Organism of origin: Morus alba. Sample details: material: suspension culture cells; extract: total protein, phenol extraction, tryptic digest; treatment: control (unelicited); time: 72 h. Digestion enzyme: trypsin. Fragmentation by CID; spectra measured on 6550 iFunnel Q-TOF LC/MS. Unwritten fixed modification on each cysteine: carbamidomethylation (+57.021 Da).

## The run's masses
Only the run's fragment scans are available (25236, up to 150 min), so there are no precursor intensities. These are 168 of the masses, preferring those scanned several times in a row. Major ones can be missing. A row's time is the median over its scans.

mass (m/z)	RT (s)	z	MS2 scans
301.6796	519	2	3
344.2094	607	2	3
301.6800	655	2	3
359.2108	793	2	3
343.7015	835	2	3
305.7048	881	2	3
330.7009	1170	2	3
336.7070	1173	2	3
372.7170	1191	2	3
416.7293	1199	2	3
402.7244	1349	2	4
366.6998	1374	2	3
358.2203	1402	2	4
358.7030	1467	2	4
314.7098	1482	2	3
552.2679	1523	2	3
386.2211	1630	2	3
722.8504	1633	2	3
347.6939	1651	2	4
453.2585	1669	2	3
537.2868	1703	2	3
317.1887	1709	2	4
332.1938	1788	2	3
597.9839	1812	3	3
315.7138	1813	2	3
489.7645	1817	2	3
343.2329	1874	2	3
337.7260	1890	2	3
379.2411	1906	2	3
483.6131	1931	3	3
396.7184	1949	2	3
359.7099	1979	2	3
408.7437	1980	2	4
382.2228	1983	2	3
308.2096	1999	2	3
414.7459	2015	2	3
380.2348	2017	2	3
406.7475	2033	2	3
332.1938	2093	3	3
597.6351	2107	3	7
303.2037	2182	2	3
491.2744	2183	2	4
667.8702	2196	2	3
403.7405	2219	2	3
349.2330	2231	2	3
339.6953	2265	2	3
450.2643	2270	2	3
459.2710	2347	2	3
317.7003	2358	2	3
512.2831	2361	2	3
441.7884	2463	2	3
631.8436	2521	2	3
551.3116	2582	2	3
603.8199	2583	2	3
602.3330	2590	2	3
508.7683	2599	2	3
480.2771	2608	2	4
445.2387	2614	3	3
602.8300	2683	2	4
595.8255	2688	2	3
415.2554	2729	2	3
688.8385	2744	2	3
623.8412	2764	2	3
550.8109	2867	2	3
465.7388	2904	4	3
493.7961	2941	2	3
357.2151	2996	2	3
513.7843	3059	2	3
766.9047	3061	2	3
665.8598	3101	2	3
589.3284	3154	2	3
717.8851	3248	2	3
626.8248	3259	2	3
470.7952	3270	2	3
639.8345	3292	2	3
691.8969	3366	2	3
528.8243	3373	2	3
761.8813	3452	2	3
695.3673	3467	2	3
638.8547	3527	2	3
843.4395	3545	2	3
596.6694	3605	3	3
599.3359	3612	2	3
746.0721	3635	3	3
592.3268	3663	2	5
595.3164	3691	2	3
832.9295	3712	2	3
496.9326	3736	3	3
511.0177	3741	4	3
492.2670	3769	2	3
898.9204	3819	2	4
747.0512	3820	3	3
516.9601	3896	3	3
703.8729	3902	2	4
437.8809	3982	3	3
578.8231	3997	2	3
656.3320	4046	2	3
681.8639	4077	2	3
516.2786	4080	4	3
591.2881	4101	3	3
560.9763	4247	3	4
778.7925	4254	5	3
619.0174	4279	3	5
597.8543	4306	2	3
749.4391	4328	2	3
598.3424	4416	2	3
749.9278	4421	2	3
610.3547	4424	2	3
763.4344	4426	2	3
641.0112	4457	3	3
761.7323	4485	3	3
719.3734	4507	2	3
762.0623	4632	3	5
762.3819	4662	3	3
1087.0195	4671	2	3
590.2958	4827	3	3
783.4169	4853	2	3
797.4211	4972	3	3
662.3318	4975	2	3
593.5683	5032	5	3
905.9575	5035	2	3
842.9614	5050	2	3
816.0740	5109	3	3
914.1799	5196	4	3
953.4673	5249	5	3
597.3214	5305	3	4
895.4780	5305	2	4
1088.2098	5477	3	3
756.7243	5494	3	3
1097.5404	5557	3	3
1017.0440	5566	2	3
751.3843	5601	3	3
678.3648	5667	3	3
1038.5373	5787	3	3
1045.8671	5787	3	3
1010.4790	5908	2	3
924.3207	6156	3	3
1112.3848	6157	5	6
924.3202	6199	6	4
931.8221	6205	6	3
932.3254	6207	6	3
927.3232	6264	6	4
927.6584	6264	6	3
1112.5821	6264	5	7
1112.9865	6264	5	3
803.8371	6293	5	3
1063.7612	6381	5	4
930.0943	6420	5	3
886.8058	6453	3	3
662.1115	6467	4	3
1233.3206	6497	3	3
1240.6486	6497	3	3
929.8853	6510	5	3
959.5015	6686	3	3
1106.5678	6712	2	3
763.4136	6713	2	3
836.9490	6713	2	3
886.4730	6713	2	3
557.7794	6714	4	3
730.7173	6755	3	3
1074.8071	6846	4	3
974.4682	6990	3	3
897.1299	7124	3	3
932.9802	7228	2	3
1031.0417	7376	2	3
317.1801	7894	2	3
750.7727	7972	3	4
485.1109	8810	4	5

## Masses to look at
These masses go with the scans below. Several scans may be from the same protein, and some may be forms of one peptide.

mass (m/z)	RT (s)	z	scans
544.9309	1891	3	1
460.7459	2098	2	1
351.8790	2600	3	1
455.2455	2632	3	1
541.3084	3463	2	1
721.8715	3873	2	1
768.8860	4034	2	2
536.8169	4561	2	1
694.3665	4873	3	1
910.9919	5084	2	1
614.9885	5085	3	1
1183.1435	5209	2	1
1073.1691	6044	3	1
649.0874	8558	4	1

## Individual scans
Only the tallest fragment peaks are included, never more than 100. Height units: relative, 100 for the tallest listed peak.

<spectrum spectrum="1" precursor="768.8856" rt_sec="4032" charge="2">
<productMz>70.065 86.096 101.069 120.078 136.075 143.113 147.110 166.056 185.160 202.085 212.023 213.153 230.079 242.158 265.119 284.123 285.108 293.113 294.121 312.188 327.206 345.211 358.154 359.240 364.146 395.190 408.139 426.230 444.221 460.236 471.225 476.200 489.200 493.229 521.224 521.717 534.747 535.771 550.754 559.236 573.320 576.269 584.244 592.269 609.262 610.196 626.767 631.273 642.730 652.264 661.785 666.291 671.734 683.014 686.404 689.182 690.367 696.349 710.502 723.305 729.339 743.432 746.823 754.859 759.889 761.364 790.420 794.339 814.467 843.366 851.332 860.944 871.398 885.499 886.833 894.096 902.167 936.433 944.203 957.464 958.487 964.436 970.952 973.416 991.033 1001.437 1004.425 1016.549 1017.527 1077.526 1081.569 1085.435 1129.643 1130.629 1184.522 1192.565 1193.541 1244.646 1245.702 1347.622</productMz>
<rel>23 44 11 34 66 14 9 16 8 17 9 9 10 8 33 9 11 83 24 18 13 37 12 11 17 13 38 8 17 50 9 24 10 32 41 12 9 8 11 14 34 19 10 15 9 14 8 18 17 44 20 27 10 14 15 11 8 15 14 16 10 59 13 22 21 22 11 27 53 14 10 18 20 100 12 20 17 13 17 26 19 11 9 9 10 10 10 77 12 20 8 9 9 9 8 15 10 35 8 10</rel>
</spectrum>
Assigned peaks:
| m/z | ion |
|---|---|
| 70.07 | imm. P |
| 86.10 | imm. L/I |
| 136.08 | imm. Y |
| 265.12 | a2 |
| 293.11 | b2 |
| 327.21 | y3-H2O |
| 345.21 | y3 |
| 408.14 | b3 |
| 460.24 | y4 |
| 489.20 | EDLM internal |
| 493.23 | a4 |
| 521.22 | b4 |
| 573.32 | y5 |
| 652.26 | b5 |
| 686.40 | y6 |
| 723.31 | b6 |
| 743.43 | y7 |
| 759.89 | precursor-H2O++ |
| 794.34 | b7 |
| 814.47 | y8 |
| 885.50 | y9 |
| 964.44 | b9 |
| 1016.55 | y10 |
| 1077.53 | b10 |
| 1129.64 | y11 |
| 1192.57 | b11 |
| 1244.65 | y12 |
Peptide matches:
- YEDLMAAGIIDPTK - 0.99
Protein: RuBisCO large subunit-binding protein subunit beta (L484_002945, W9QWD3, Morus notabilis)

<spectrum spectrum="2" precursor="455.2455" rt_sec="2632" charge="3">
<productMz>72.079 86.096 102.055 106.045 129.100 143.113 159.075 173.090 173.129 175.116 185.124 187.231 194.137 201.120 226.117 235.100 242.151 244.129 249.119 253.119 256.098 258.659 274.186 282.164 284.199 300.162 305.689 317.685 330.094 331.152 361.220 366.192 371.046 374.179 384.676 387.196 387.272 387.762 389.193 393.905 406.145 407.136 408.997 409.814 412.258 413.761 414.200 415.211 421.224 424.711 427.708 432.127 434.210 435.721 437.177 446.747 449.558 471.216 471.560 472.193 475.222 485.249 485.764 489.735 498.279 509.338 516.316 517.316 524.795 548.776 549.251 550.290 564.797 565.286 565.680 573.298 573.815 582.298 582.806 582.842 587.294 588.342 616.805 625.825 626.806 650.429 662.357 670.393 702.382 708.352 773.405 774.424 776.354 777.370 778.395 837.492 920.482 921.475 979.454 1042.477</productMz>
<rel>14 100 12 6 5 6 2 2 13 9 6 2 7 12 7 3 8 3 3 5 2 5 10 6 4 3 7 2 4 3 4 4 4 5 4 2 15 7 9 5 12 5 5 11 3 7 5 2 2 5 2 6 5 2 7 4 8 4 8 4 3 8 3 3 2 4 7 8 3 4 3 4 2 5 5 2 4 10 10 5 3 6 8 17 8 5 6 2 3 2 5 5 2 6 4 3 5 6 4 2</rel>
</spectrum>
Assigned peaks:
| m/z | ion |
|---|---|
| 72.08 | imm. V |
| 86.10 | imm. L/I |
| 102.06 | imm. E |
| 173.13 | a2 |
| 175.12 | y1 |
| 194.14 | y3++ |
| 201.12 | b2 |
| 244.13 | DK internal |
| 258.66 | y4++ |
| 274.19 | y2 |
| 387.27 | y3 |
| 389.19 | b7++ |
| 424.71 | b8++ |
| 516.32 | y4 |
| 524.80 | y9++ |
| 573.30 | b5-H2O |
| 582.30 | y10++ |
| 616.81 | y11-H2O++ |
| 625.83 | y11++ |
| 662.36 | b6 |
| 702.38 | y6 |
| 773.41 | y7 |
| 777.37 | b7 |
| 920.48 | y8 |
Peptide matches:
- LSDKFADAEIVR - 0.99
Protein: Uncharacterized protein (L484_001701, W9R7K2, Morus notabilis)

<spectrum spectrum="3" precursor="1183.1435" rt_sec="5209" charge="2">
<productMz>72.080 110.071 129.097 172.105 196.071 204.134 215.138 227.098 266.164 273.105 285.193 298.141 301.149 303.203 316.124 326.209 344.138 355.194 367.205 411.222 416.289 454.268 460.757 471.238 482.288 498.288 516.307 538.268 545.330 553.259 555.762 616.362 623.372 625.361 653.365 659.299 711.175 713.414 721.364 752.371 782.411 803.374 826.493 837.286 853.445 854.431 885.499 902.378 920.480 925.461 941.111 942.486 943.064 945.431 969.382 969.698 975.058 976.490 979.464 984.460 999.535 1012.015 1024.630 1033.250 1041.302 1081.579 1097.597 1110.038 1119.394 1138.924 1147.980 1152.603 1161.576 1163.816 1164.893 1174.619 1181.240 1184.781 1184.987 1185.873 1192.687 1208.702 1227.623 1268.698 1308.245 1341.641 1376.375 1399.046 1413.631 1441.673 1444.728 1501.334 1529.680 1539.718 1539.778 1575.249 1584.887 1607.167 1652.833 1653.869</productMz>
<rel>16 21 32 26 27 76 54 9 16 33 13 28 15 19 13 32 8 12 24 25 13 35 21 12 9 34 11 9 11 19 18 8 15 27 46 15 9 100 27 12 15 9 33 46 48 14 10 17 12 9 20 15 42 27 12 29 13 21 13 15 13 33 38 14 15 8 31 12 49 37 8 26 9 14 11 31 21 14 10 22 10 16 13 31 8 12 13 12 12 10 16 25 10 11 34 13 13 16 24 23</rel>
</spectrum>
Assigned peaks:
| m/z | ion |
|---|---|
| 72.08 | imm. V |
| 110.07 | imm. H |
| 204.13 | y2 |
| 215.14 | b2 |
| 285.19 | y3-H2O |
| 298.14 | PAE internal |
| 303.20 | y3 |
| 411.22 | LPAE internal |
| 416.29 | y4 |
| 498.29 | b5-H2O |
| 516.31 | b5 |
| 545.33 | y5 |
| 616.36 | y6 |
| 653.37 | b6 |
| 713.41 | y7 |
| 782.41 | b7 |
| 826.49 | y8 |
| 853.45 | b8 |
| 1024.63 | y10 |
| 1081.58 | b20++ |
| 1174.62 | precursor-NH3++ |
| 1268.70 | y12 |
| 1341.64 | b12 |
| 1539.78 | b14 |
| 1652.83 | b15 |
Peptide matches:
- TLTTVHEAMLEDVVLPAEIVGK - 0.99
Protein: 40S ribosomal protein S7 (L484_019950, W9R7J6, Morus notabilis)

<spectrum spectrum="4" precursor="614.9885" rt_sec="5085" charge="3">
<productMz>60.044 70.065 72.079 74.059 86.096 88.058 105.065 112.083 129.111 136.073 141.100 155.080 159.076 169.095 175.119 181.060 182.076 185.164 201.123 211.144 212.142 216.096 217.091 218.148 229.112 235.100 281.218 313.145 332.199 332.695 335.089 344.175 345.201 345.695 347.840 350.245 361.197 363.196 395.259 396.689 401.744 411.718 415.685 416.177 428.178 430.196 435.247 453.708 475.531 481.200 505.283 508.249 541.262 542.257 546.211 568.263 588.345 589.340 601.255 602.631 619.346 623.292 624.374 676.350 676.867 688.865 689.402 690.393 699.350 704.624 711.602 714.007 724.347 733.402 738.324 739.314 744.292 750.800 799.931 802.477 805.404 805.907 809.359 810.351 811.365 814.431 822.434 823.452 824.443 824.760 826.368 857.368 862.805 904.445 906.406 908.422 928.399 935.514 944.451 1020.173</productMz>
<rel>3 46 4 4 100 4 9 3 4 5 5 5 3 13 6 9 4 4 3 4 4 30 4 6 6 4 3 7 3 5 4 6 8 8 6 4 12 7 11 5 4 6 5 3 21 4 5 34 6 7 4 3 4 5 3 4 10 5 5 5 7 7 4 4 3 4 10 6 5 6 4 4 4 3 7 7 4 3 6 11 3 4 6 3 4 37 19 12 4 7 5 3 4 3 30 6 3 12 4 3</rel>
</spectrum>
Assigned peaks:
| m/z | ion |
|---|---|
| 60.04 | a1 |
| 72.08 | imm. V |
| 74.06 | imm. T |
| 86.10 | imm. L/I |
| 136.07 | imm. Y |
| 175.12 | y1 |
| 216.10 | b2 |
| 345.20 | y7++ |
| 401.74 | y8++ |
| 588.35 | y6 |
| 676.35 | y13++ |
| 689.40 | y7 |
| 744.29 | b6 |
| 802.48 | y8 |
| 814.43 | y15++ |
| 857.37 | b7 |
| 928.40 | b8 |
Peptide matches:
- SQYLDDIAILTGGTVVR plus a sodium ion in place of a proton (+21.982 Da), site not determined - 0.90
Protein: RuBisCO large subunit-binding protein subunit beta (L484_002945, W9QWD3, Morus notabilis)

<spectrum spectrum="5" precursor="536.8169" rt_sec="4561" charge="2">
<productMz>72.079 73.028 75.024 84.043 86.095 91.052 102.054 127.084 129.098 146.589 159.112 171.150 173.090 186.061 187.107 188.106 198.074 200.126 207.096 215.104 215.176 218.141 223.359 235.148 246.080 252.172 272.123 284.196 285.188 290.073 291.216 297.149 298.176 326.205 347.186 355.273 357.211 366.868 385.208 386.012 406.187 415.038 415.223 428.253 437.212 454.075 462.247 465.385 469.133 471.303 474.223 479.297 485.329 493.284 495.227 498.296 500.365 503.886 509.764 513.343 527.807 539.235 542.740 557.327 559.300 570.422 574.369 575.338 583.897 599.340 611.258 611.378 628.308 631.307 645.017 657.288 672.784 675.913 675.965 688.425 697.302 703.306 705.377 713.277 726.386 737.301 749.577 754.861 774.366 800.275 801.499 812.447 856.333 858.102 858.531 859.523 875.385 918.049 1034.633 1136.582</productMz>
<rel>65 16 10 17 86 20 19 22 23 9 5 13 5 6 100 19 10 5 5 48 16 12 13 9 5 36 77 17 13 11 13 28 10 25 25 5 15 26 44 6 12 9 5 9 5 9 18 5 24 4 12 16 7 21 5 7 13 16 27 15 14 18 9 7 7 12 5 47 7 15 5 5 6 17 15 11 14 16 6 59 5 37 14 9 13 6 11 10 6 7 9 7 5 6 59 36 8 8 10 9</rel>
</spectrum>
Assigned peaks:
| m/z | ion |
|---|---|
| 72.08 | imm. V |
| 86.10 | imm. L/I |
| 187.11 | a2 |
| 215.10 | b2 |
| 272.12 | b3 |
| 284.20 | GLL internal |
| 357.21 | a4 |
| 385.21 | b4 |
| 462.25 | y4 |
| 479.30 | y9++ |
| 498.30 | b5 |
| 527.81 | precursor-H2O++ |
| 557.33 | y5-H2O |
| 575.34 | y5 |
| 611.38 | b6 |
| 688.43 | y6 |
| 801.50 | y7 |
| 858.53 | y8 |
Peptide matches:
- DVGLLLDSLK - 0.99
Protein: Lipase (L484_017615, W9S8G4, Morus notabilis)

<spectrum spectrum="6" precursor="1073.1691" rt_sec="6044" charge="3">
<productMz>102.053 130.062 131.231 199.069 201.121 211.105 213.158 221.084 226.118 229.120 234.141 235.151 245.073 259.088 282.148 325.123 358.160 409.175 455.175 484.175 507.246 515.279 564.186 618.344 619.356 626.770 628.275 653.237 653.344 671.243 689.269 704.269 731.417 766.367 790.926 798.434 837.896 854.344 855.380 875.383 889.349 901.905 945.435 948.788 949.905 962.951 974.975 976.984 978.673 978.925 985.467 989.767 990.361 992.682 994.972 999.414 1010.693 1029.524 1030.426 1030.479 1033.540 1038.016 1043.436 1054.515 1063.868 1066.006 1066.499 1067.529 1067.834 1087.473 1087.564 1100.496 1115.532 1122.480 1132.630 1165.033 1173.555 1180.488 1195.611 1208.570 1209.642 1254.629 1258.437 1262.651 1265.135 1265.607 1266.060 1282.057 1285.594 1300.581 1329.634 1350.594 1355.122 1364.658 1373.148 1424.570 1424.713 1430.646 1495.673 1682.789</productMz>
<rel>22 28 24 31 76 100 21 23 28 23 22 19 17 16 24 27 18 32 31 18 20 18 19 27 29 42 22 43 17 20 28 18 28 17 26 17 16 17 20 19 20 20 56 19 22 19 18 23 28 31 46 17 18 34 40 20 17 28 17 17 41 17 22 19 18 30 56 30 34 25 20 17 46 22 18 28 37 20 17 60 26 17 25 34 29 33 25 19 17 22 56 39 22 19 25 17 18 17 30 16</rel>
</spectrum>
Assigned peaks:
| m/z | ion |
|---|---|
| 201.12 | a2 |
| 211.11 | b2-H2O |
| 229.12 | b2 |
| 234.14 | y2 |
| 358.16 | b3 |
| 455.18 | b4-H2O |
| 618.34 | y6 |
| 671.24 | b6-H2O |
| 689.27 | b6 |
| 731.42 | y7 |
| 837.90 | y15++ |
| 855.38 | b8-H2O |
| 901.91 | y17++ |
| 945.44 | y18++ |
| 994.97 | y19++ |
| 1030.48 | y20++ |
| 1033.54 | y10 |
| 1066.01 | y21++ |
| 1066.50 | y21++ 13C |
| 1087.47 | b10 |
| 1115.53 | y22++ |
| 1208.57 | y24++ |
| 1265.14 | y25++ |
| 1265.61 | y12-H2O |
| 1329.63 | y26++ |
| 1364.66 | y27-NH3++ |
| 1373.15 | y27++ |
| 1430.65 | y28++ |
Peptide matches:
- EVEDSELADVAAVSAGNNYEVGNMIAEALSK and a sodium ion in place of a proton (+21.982 Da), position not fixed by the fragments - 0.90
Protein: RuBisCO large subunit-binding protein subunit beta (L484_002945, W9QWD3, Morus notabilis)

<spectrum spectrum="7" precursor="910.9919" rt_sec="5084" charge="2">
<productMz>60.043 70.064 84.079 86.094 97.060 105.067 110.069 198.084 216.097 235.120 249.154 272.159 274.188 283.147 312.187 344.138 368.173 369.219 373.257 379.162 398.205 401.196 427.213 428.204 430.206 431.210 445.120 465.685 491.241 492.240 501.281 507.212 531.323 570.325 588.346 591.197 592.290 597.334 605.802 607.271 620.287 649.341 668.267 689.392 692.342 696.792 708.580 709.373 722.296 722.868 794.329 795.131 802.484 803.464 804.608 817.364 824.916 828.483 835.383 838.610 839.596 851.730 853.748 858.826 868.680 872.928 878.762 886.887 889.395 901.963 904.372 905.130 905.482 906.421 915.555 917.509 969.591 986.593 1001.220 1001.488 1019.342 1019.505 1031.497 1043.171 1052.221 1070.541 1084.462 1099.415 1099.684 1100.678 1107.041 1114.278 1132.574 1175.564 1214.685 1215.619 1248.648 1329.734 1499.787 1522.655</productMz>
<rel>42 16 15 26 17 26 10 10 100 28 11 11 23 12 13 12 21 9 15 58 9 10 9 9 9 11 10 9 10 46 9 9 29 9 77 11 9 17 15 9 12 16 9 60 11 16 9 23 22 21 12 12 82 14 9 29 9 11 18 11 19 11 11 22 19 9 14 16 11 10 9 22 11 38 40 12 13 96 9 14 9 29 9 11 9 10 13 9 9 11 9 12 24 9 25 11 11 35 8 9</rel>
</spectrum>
Against scan 4, this peptide measures about 21.97 Da lighter. Recurring here: scan 4's b2, y6, y7 and y8. Moved by the same mass: that scan's b7 to 835.38, b8 to 906.42.
Assigned peaks:
| m/z | ion |
|---|---|
| 60.04 | imm. S |
| 86.09 | imm. L/I |
| 198.08 | b2-H2O |
| 216.10 | b2 |
| 272.16 | LTG internal |
| 274.19 | y2 |
| 373.26 | y3 |
| 379.16 | b3 |
| 492.24 | b4 |
| 531.32 | y5 |
| 570.33 | y6-H2O |
| 588.35 | y6 |
| 607.27 | b5 |
| 689.39 | y7 |
| 722.30 | b6 |
| 802.48 | y8 |
| 817.36 | b7-H2O |
| 835.38 | b7 |
| 889.40 | b8-NH3 |
| 906.42 | b8 |
| 915.56 | y9 |
| 986.59 | y10 |
| 1001.49 | b9-H2O |
| 1019.51 | b9 |
| 1099.68 | y11 |
| 1100.68 | y11 13C |
| 1132.57 | b10 |
| 1215.62 | b11-H2O |
| 1329.73 | y13 |
Peptide matches:
- SQYLDDIAILTGGTVVR - 0.99
Protein: RuBisCO large subunit-binding protein subunit beta (L484_002945, W9QWD3, Morus notabilis)

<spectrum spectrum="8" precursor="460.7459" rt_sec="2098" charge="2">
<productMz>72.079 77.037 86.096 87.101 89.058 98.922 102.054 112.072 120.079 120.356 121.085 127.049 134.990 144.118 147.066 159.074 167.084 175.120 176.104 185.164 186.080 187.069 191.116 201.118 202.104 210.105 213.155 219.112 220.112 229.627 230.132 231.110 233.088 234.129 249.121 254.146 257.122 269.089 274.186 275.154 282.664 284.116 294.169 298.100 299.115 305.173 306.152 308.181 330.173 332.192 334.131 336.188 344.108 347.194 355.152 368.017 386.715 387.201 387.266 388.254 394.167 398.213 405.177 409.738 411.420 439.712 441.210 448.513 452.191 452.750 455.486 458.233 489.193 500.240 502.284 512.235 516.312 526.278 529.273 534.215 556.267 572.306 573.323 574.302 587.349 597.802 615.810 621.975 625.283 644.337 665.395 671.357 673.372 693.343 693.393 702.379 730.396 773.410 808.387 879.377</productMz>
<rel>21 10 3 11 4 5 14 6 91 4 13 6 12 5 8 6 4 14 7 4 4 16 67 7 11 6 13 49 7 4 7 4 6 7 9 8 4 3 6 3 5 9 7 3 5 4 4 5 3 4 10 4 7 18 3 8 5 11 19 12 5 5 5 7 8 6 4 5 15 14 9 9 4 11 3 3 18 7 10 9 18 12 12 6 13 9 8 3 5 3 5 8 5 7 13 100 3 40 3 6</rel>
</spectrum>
Relative to scan 2, the neutral mass is about 443.24 Da lighter. Shared peaks include scan 2's y1, y2, y3, y4, y6 and y7.
Assigned peaks:
| m/z | ion |
|---|---|
| 72.08 | imm. V |
| 86.10 | imm. L/I |
| 102.05 | imm. E |
| 120.08 | imm. F |
| 159.07 | AD-CO internal |
| 175.12 | y1 |
| 187.07 | AD internal |
| 191.12 | a2 |
| 219.11 | b2 |
| 274.19 | y2 |
| 387.27 | y3 |
| 405.18 | b4 |
| 516.31 | y4 |
| 534.22 | b5 |
| 587.35 | y5 |
| 702.38 | y6 |
| 773.41 | y7 |
Peptide matches:
- FADAEIVR - 0.99
Protein: Uncharacterized protein (L484_001701, W9R7K2, Morus notabilis)

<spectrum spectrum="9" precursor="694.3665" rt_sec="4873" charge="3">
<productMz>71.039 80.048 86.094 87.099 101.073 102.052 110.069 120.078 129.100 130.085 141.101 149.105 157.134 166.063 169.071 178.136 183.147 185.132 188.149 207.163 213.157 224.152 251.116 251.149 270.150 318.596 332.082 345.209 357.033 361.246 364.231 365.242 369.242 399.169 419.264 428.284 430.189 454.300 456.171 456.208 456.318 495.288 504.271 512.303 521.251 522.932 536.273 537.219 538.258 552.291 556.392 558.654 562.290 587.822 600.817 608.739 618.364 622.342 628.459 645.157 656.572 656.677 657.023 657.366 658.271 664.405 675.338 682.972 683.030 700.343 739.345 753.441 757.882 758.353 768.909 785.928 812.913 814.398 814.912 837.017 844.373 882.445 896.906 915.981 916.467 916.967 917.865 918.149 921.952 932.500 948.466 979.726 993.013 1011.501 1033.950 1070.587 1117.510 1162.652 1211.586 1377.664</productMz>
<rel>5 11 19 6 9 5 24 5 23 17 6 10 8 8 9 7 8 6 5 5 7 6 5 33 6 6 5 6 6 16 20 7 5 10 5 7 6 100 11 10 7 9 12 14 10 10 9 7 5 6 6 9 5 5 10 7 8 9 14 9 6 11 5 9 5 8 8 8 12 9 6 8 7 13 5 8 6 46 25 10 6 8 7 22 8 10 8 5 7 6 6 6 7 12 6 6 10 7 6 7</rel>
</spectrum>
Assigned peaks:
| m/z | ion |
|---|---|
| 86.09 | imm. L/I |
| 110.07 | imm. H |
| 120.08 | imm. F |
| 129.10 | y1-H2O |
| 130.09 | y1-NH3 |
| 251.15 | b2 |
| 364.23 | b3 |
| 454.30 | y4 |
| 622.34 | b5-H2O |
| 656.68 | y16+++ |
| 664.41 | y6-H2O |
| 700.34 | b11++ |
| 753.44 | b6 |
| 814.40 | b13++ |
| 915.98 | y15++ |
| 1011.50 | b8 |
| 1070.59 | y9 |
Peptide matches:
- LHLFELEEEMKIDPPIK - 0.90
Protein: Uncharacterized protein (L484_001701, W9R7K2, Morus notabilis)

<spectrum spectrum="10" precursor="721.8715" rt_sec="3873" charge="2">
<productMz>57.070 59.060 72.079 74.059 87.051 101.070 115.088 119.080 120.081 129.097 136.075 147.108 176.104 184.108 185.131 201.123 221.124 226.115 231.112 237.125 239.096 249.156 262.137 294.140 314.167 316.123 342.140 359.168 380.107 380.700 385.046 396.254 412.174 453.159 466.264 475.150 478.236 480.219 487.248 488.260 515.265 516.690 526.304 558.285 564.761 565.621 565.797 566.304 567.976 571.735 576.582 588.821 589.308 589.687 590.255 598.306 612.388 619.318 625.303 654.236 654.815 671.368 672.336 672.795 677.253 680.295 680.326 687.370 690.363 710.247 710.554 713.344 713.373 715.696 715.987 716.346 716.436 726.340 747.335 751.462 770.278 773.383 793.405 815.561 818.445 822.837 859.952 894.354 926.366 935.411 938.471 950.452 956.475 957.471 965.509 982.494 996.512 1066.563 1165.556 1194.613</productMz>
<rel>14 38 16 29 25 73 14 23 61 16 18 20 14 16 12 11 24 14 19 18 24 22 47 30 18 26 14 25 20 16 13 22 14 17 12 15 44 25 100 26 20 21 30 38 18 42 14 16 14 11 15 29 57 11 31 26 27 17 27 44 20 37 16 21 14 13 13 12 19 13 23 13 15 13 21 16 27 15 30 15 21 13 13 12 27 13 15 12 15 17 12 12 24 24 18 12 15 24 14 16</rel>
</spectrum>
Assigned peaks:
| m/z | ion |
|---|---|
| 74.06 | imm. T |
| 101.07 | imm. Q |
| 120.08 | imm. F |
| 221.12 | a2 |
| 231.11 | b2-H2O |
| 262.14 | y2 |
| 359.17 | b3-H2O |
| 478.24 | b4 |
| 487.25 | y4 |
| 558.29 | y5 |
| 589.31 | y10-NH3++ |
| 625.30 | b5 |
| 671.37 | y6 |
| 713.34 | precursor-NH3++ |
| 818.45 | y7 |
| 938.47 | b8-H2O |
| 956.48 | b8 |
| 957.47 | b8 13C |
| 965.51 | y8 |
| 1066.56 | y9 |
| 1194.61 | y10 |
Peptide matches:
- FTQTFFLAPQDK - 0.99
Protein: Putative G3BP-like protein (L484_019077, W9S1W5, Morus notabilis)

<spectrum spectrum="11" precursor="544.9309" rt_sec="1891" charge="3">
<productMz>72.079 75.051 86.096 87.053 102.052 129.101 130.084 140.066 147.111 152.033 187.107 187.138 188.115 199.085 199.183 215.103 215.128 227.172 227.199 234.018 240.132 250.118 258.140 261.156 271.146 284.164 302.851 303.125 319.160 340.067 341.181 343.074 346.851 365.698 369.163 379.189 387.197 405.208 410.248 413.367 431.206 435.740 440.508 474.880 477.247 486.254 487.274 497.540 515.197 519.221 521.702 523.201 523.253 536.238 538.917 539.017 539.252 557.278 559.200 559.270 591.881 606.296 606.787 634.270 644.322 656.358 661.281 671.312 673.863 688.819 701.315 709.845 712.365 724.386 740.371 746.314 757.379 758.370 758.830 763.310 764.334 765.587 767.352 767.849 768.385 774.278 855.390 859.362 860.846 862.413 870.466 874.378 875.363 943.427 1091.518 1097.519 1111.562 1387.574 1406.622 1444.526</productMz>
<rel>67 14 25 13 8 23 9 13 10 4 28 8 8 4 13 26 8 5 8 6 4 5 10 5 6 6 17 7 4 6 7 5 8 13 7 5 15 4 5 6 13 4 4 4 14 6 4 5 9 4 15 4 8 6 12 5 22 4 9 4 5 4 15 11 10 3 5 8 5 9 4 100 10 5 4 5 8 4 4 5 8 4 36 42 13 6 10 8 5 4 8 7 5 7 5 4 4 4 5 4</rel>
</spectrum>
Assigned peaks:
| m/z | ion |
|---|---|
| 72.08 | imm. V |
| 86.10 | imm. L/I |
| 129.10 | y1-H2O |
| 130.08 | y1-NH3 |
| 147.11 | y1 |
| 187.11 | a2 |
| 215.10 | b2 |
| 258.14 | y2-H2O |
| 379.19 | b7++ |
| 435.74 | b8++ |
| 538.92 | precursor-H2O+++ |
| 539.25 | precursor-NH3+++ |
| 557.28 | b10++ |
| 634.27 | y5 |
| 701.32 | y12-NH3++ |
| 709.85 | y12++ |
| 740.37 | b7-NH3 |
| 757.38 | b7 |
| 758.83 | y13-NH3++ |
| 763.31 | y6 |
| 767.35 | y13++ |
| 767.85 | y13++ 13C |
| 859.36 | y7-NH3 |
| 870.47 | b8 |
Peptide matches:
- VDGIRDTLENDEEK - 0.99
Protein: RuBisCO large subunit-binding protein subunit beta (L484_002945, W9QWD3, Morus notabilis)

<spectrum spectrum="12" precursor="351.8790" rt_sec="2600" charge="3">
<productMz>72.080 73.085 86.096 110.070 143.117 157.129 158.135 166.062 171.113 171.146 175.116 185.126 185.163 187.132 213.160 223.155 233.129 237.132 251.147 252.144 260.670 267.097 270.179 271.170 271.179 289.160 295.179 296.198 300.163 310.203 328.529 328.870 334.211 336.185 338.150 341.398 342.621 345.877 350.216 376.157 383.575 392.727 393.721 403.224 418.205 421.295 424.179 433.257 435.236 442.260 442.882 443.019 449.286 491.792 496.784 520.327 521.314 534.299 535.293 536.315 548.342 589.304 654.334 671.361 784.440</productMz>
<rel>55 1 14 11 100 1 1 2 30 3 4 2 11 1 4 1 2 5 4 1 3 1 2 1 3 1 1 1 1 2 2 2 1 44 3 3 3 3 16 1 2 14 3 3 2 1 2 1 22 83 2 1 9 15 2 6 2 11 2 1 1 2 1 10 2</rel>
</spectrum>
Assigned peaks:
| m/z | ion |
|---|---|
| 72.08 | imm. V |
| 86.10 | imm. L/I |
| 110.07 | imm. H |
| 143.12 | a2 |
| 171.11 | b2 |
| 175.12 | y1 |
| 185.16 | VI-CO internal |
| 213.16 | VI internal |
| 237.13 | HV internal |
| 260.67 | b5++ |
| 270.18 | b3 |
| 295.18 | y7+++ |
| 310.20 | b6++ |
| 336.19 | y5++ |
| 345.88 | precursor-H2O+++ |
| 350.22 | VIH internal |
| 392.73 | y6++ |
| 418.21 | y3-NH3 |
| 435.24 | y3 |
| 442.26 | y7++ |
| 449.29 | VVIH internal |
| 491.79 | y8++ |
| 520.33 | b5 |
| 534.30 | y4 |
| 654.33 | y5-NH3 |
| 671.36 | y5 |
| 784.44 | y6 |
Peptide matches:
- AVVIHVPYR - 0.99
Protein: 40S ribosomal protein S7 (L484_019950, W9R7J6, Morus notabilis)

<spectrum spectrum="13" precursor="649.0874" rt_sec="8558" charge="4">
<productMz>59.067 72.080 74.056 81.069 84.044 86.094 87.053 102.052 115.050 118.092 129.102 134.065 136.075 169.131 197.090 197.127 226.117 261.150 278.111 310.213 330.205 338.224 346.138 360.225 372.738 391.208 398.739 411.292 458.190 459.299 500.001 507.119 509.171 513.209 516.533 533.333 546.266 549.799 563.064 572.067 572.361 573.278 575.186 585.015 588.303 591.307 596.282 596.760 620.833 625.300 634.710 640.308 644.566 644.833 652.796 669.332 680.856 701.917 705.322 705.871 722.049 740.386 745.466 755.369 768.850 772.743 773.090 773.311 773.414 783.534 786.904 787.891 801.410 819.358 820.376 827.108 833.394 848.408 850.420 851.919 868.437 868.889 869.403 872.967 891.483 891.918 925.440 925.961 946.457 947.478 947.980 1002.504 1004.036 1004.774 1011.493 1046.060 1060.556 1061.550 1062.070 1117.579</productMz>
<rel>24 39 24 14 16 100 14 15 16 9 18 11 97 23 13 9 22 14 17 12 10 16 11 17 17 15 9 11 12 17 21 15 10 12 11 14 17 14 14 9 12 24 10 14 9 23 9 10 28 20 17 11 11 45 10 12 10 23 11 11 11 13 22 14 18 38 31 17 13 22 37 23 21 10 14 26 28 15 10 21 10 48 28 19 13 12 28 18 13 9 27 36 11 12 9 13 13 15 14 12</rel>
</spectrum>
Assigned peaks: no ion series assigned
Peptide matches: unidentified

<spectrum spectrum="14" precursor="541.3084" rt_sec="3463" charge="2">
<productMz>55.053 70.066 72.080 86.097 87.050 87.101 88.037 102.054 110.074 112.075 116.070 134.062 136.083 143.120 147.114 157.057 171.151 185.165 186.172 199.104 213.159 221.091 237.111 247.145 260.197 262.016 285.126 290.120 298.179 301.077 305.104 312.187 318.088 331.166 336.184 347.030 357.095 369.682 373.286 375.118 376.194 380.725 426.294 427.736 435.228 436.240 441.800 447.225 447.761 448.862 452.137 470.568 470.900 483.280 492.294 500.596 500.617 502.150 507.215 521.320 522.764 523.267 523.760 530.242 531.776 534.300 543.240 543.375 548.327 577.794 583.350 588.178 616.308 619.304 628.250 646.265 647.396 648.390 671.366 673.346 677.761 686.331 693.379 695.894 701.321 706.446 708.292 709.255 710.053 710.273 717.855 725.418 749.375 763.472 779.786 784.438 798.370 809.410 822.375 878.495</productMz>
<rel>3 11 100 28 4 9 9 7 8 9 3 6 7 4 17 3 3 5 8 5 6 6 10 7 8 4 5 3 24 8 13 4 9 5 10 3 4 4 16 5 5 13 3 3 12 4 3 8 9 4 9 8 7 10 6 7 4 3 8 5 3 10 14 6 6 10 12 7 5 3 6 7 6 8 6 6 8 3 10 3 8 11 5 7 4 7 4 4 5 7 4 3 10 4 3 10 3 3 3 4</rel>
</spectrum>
Against scan 12, the neutral mass is about 27.99 Da heavier. Shared peaks include scan 12's y3, y4, y5, y5++ and y6. Shifted by that mass: scan 12's b2 to 199.10, b5 to 548.33.
Assigned peaks:
| m/z | ion |
|---|---|
| 70.07 | imm. P |
| 72.08 | imm. V |
| 86.10 | imm. L/I |
| 110.07 | imm. H |
| 199.10 | b2 |
| 298.18 | b3 |
| 336.18 | y5++ |
| 435.23 | y3 |
| 483.28 | y8-NH3++ |
| 534.30 | y4 |
| 548.33 | b5 |
| 647.40 | b6 |
| 671.37 | y5 |
| 784.44 | y6 |
Peptide matches:
- [Formyl]-AVVIHVPYR - 0.80
Protein: 40S ribosomal protein S7 (L484_019950, W9R7J6, Morus notabilis), if the peptide is right

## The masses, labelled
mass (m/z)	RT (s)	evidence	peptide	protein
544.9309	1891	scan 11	VDGIRDTLENDEEK	RuBisCO large subunit-binding protein subunit beta (W9QWD3)
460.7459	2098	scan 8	FADAEIVR	Uncharacterized protein (W9R7K2)
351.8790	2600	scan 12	AVVIHVPYR	40S ribosomal protein S7 (W9R7J6)
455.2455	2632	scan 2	LSDKFADAEIVR	Uncharacterized protein (W9R7K2)
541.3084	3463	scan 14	[Formyl]-AVVIHVPYR (uncertain)	40S ribosomal protein S7 (W9R7J6), if the peptide is right
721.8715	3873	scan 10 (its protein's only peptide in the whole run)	FTQTFFLAPQDK	Putative G3BP-like protein (W9S1W5) (rests on one peptide)
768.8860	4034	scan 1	YEDLMAAGIIDPTK	RuBisCO large subunit-binding protein subunit beta (W9QWD3)
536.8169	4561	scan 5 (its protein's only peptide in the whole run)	DVGLLLDSLK	Lipase (W9S8G4) (rests on one peptide)
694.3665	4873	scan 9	LHLFELEEEMKIDPPIK	Uncharacterized protein (W9R7K2)
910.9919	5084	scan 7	SQYLDDIAILTGGTVVR	RuBisCO large subunit-binding protein subunit beta (W9QWD3)
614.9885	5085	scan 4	SQYLDDIAILTGGTVVR with a sodium ion in place of a proton (+21.982 Da) (unlocalised)	RuBisCO large subunit-binding protein subunit beta (W9QWD3)
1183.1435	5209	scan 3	TLTTVHEAMLEDVVLPAEIVGK	40S ribosomal protein S7 (W9R7J6)
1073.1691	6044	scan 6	EVEDSELADVAAVSAGNNYEVGNMIAEALSK with a sodium ion in place of a proton (+21.982 Da); the site is not settled	RuBisCO large subunit-binding protein subunit beta (W9QWD3)
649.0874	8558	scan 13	no label	-

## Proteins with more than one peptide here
- Scans 1, 4, 6, 7 and 11: 4 peptides of RuBisCO large subunit-binding protein subunit beta (L484_002945, W9QWD3, Morus notabilis). These scans cover residues 195-225, 343-359, 483-496 and 545-558 of its 769 residues.
- Scans 2, 8 and 9: 3 peptides of Uncharacterized protein (L484_001701, W9R7K2, Morus notabilis). These scans cover residues 85-96 and 290-306 of its 385 residues.
- Scans 3 and 12: 2 peptides of 40S ribosomal protein S7 (L484_019950, W9R7J6, Morus notabilis). These scans cover residues 60-68 and 118-139 of its 191 residues. Scan 14 may belong here too.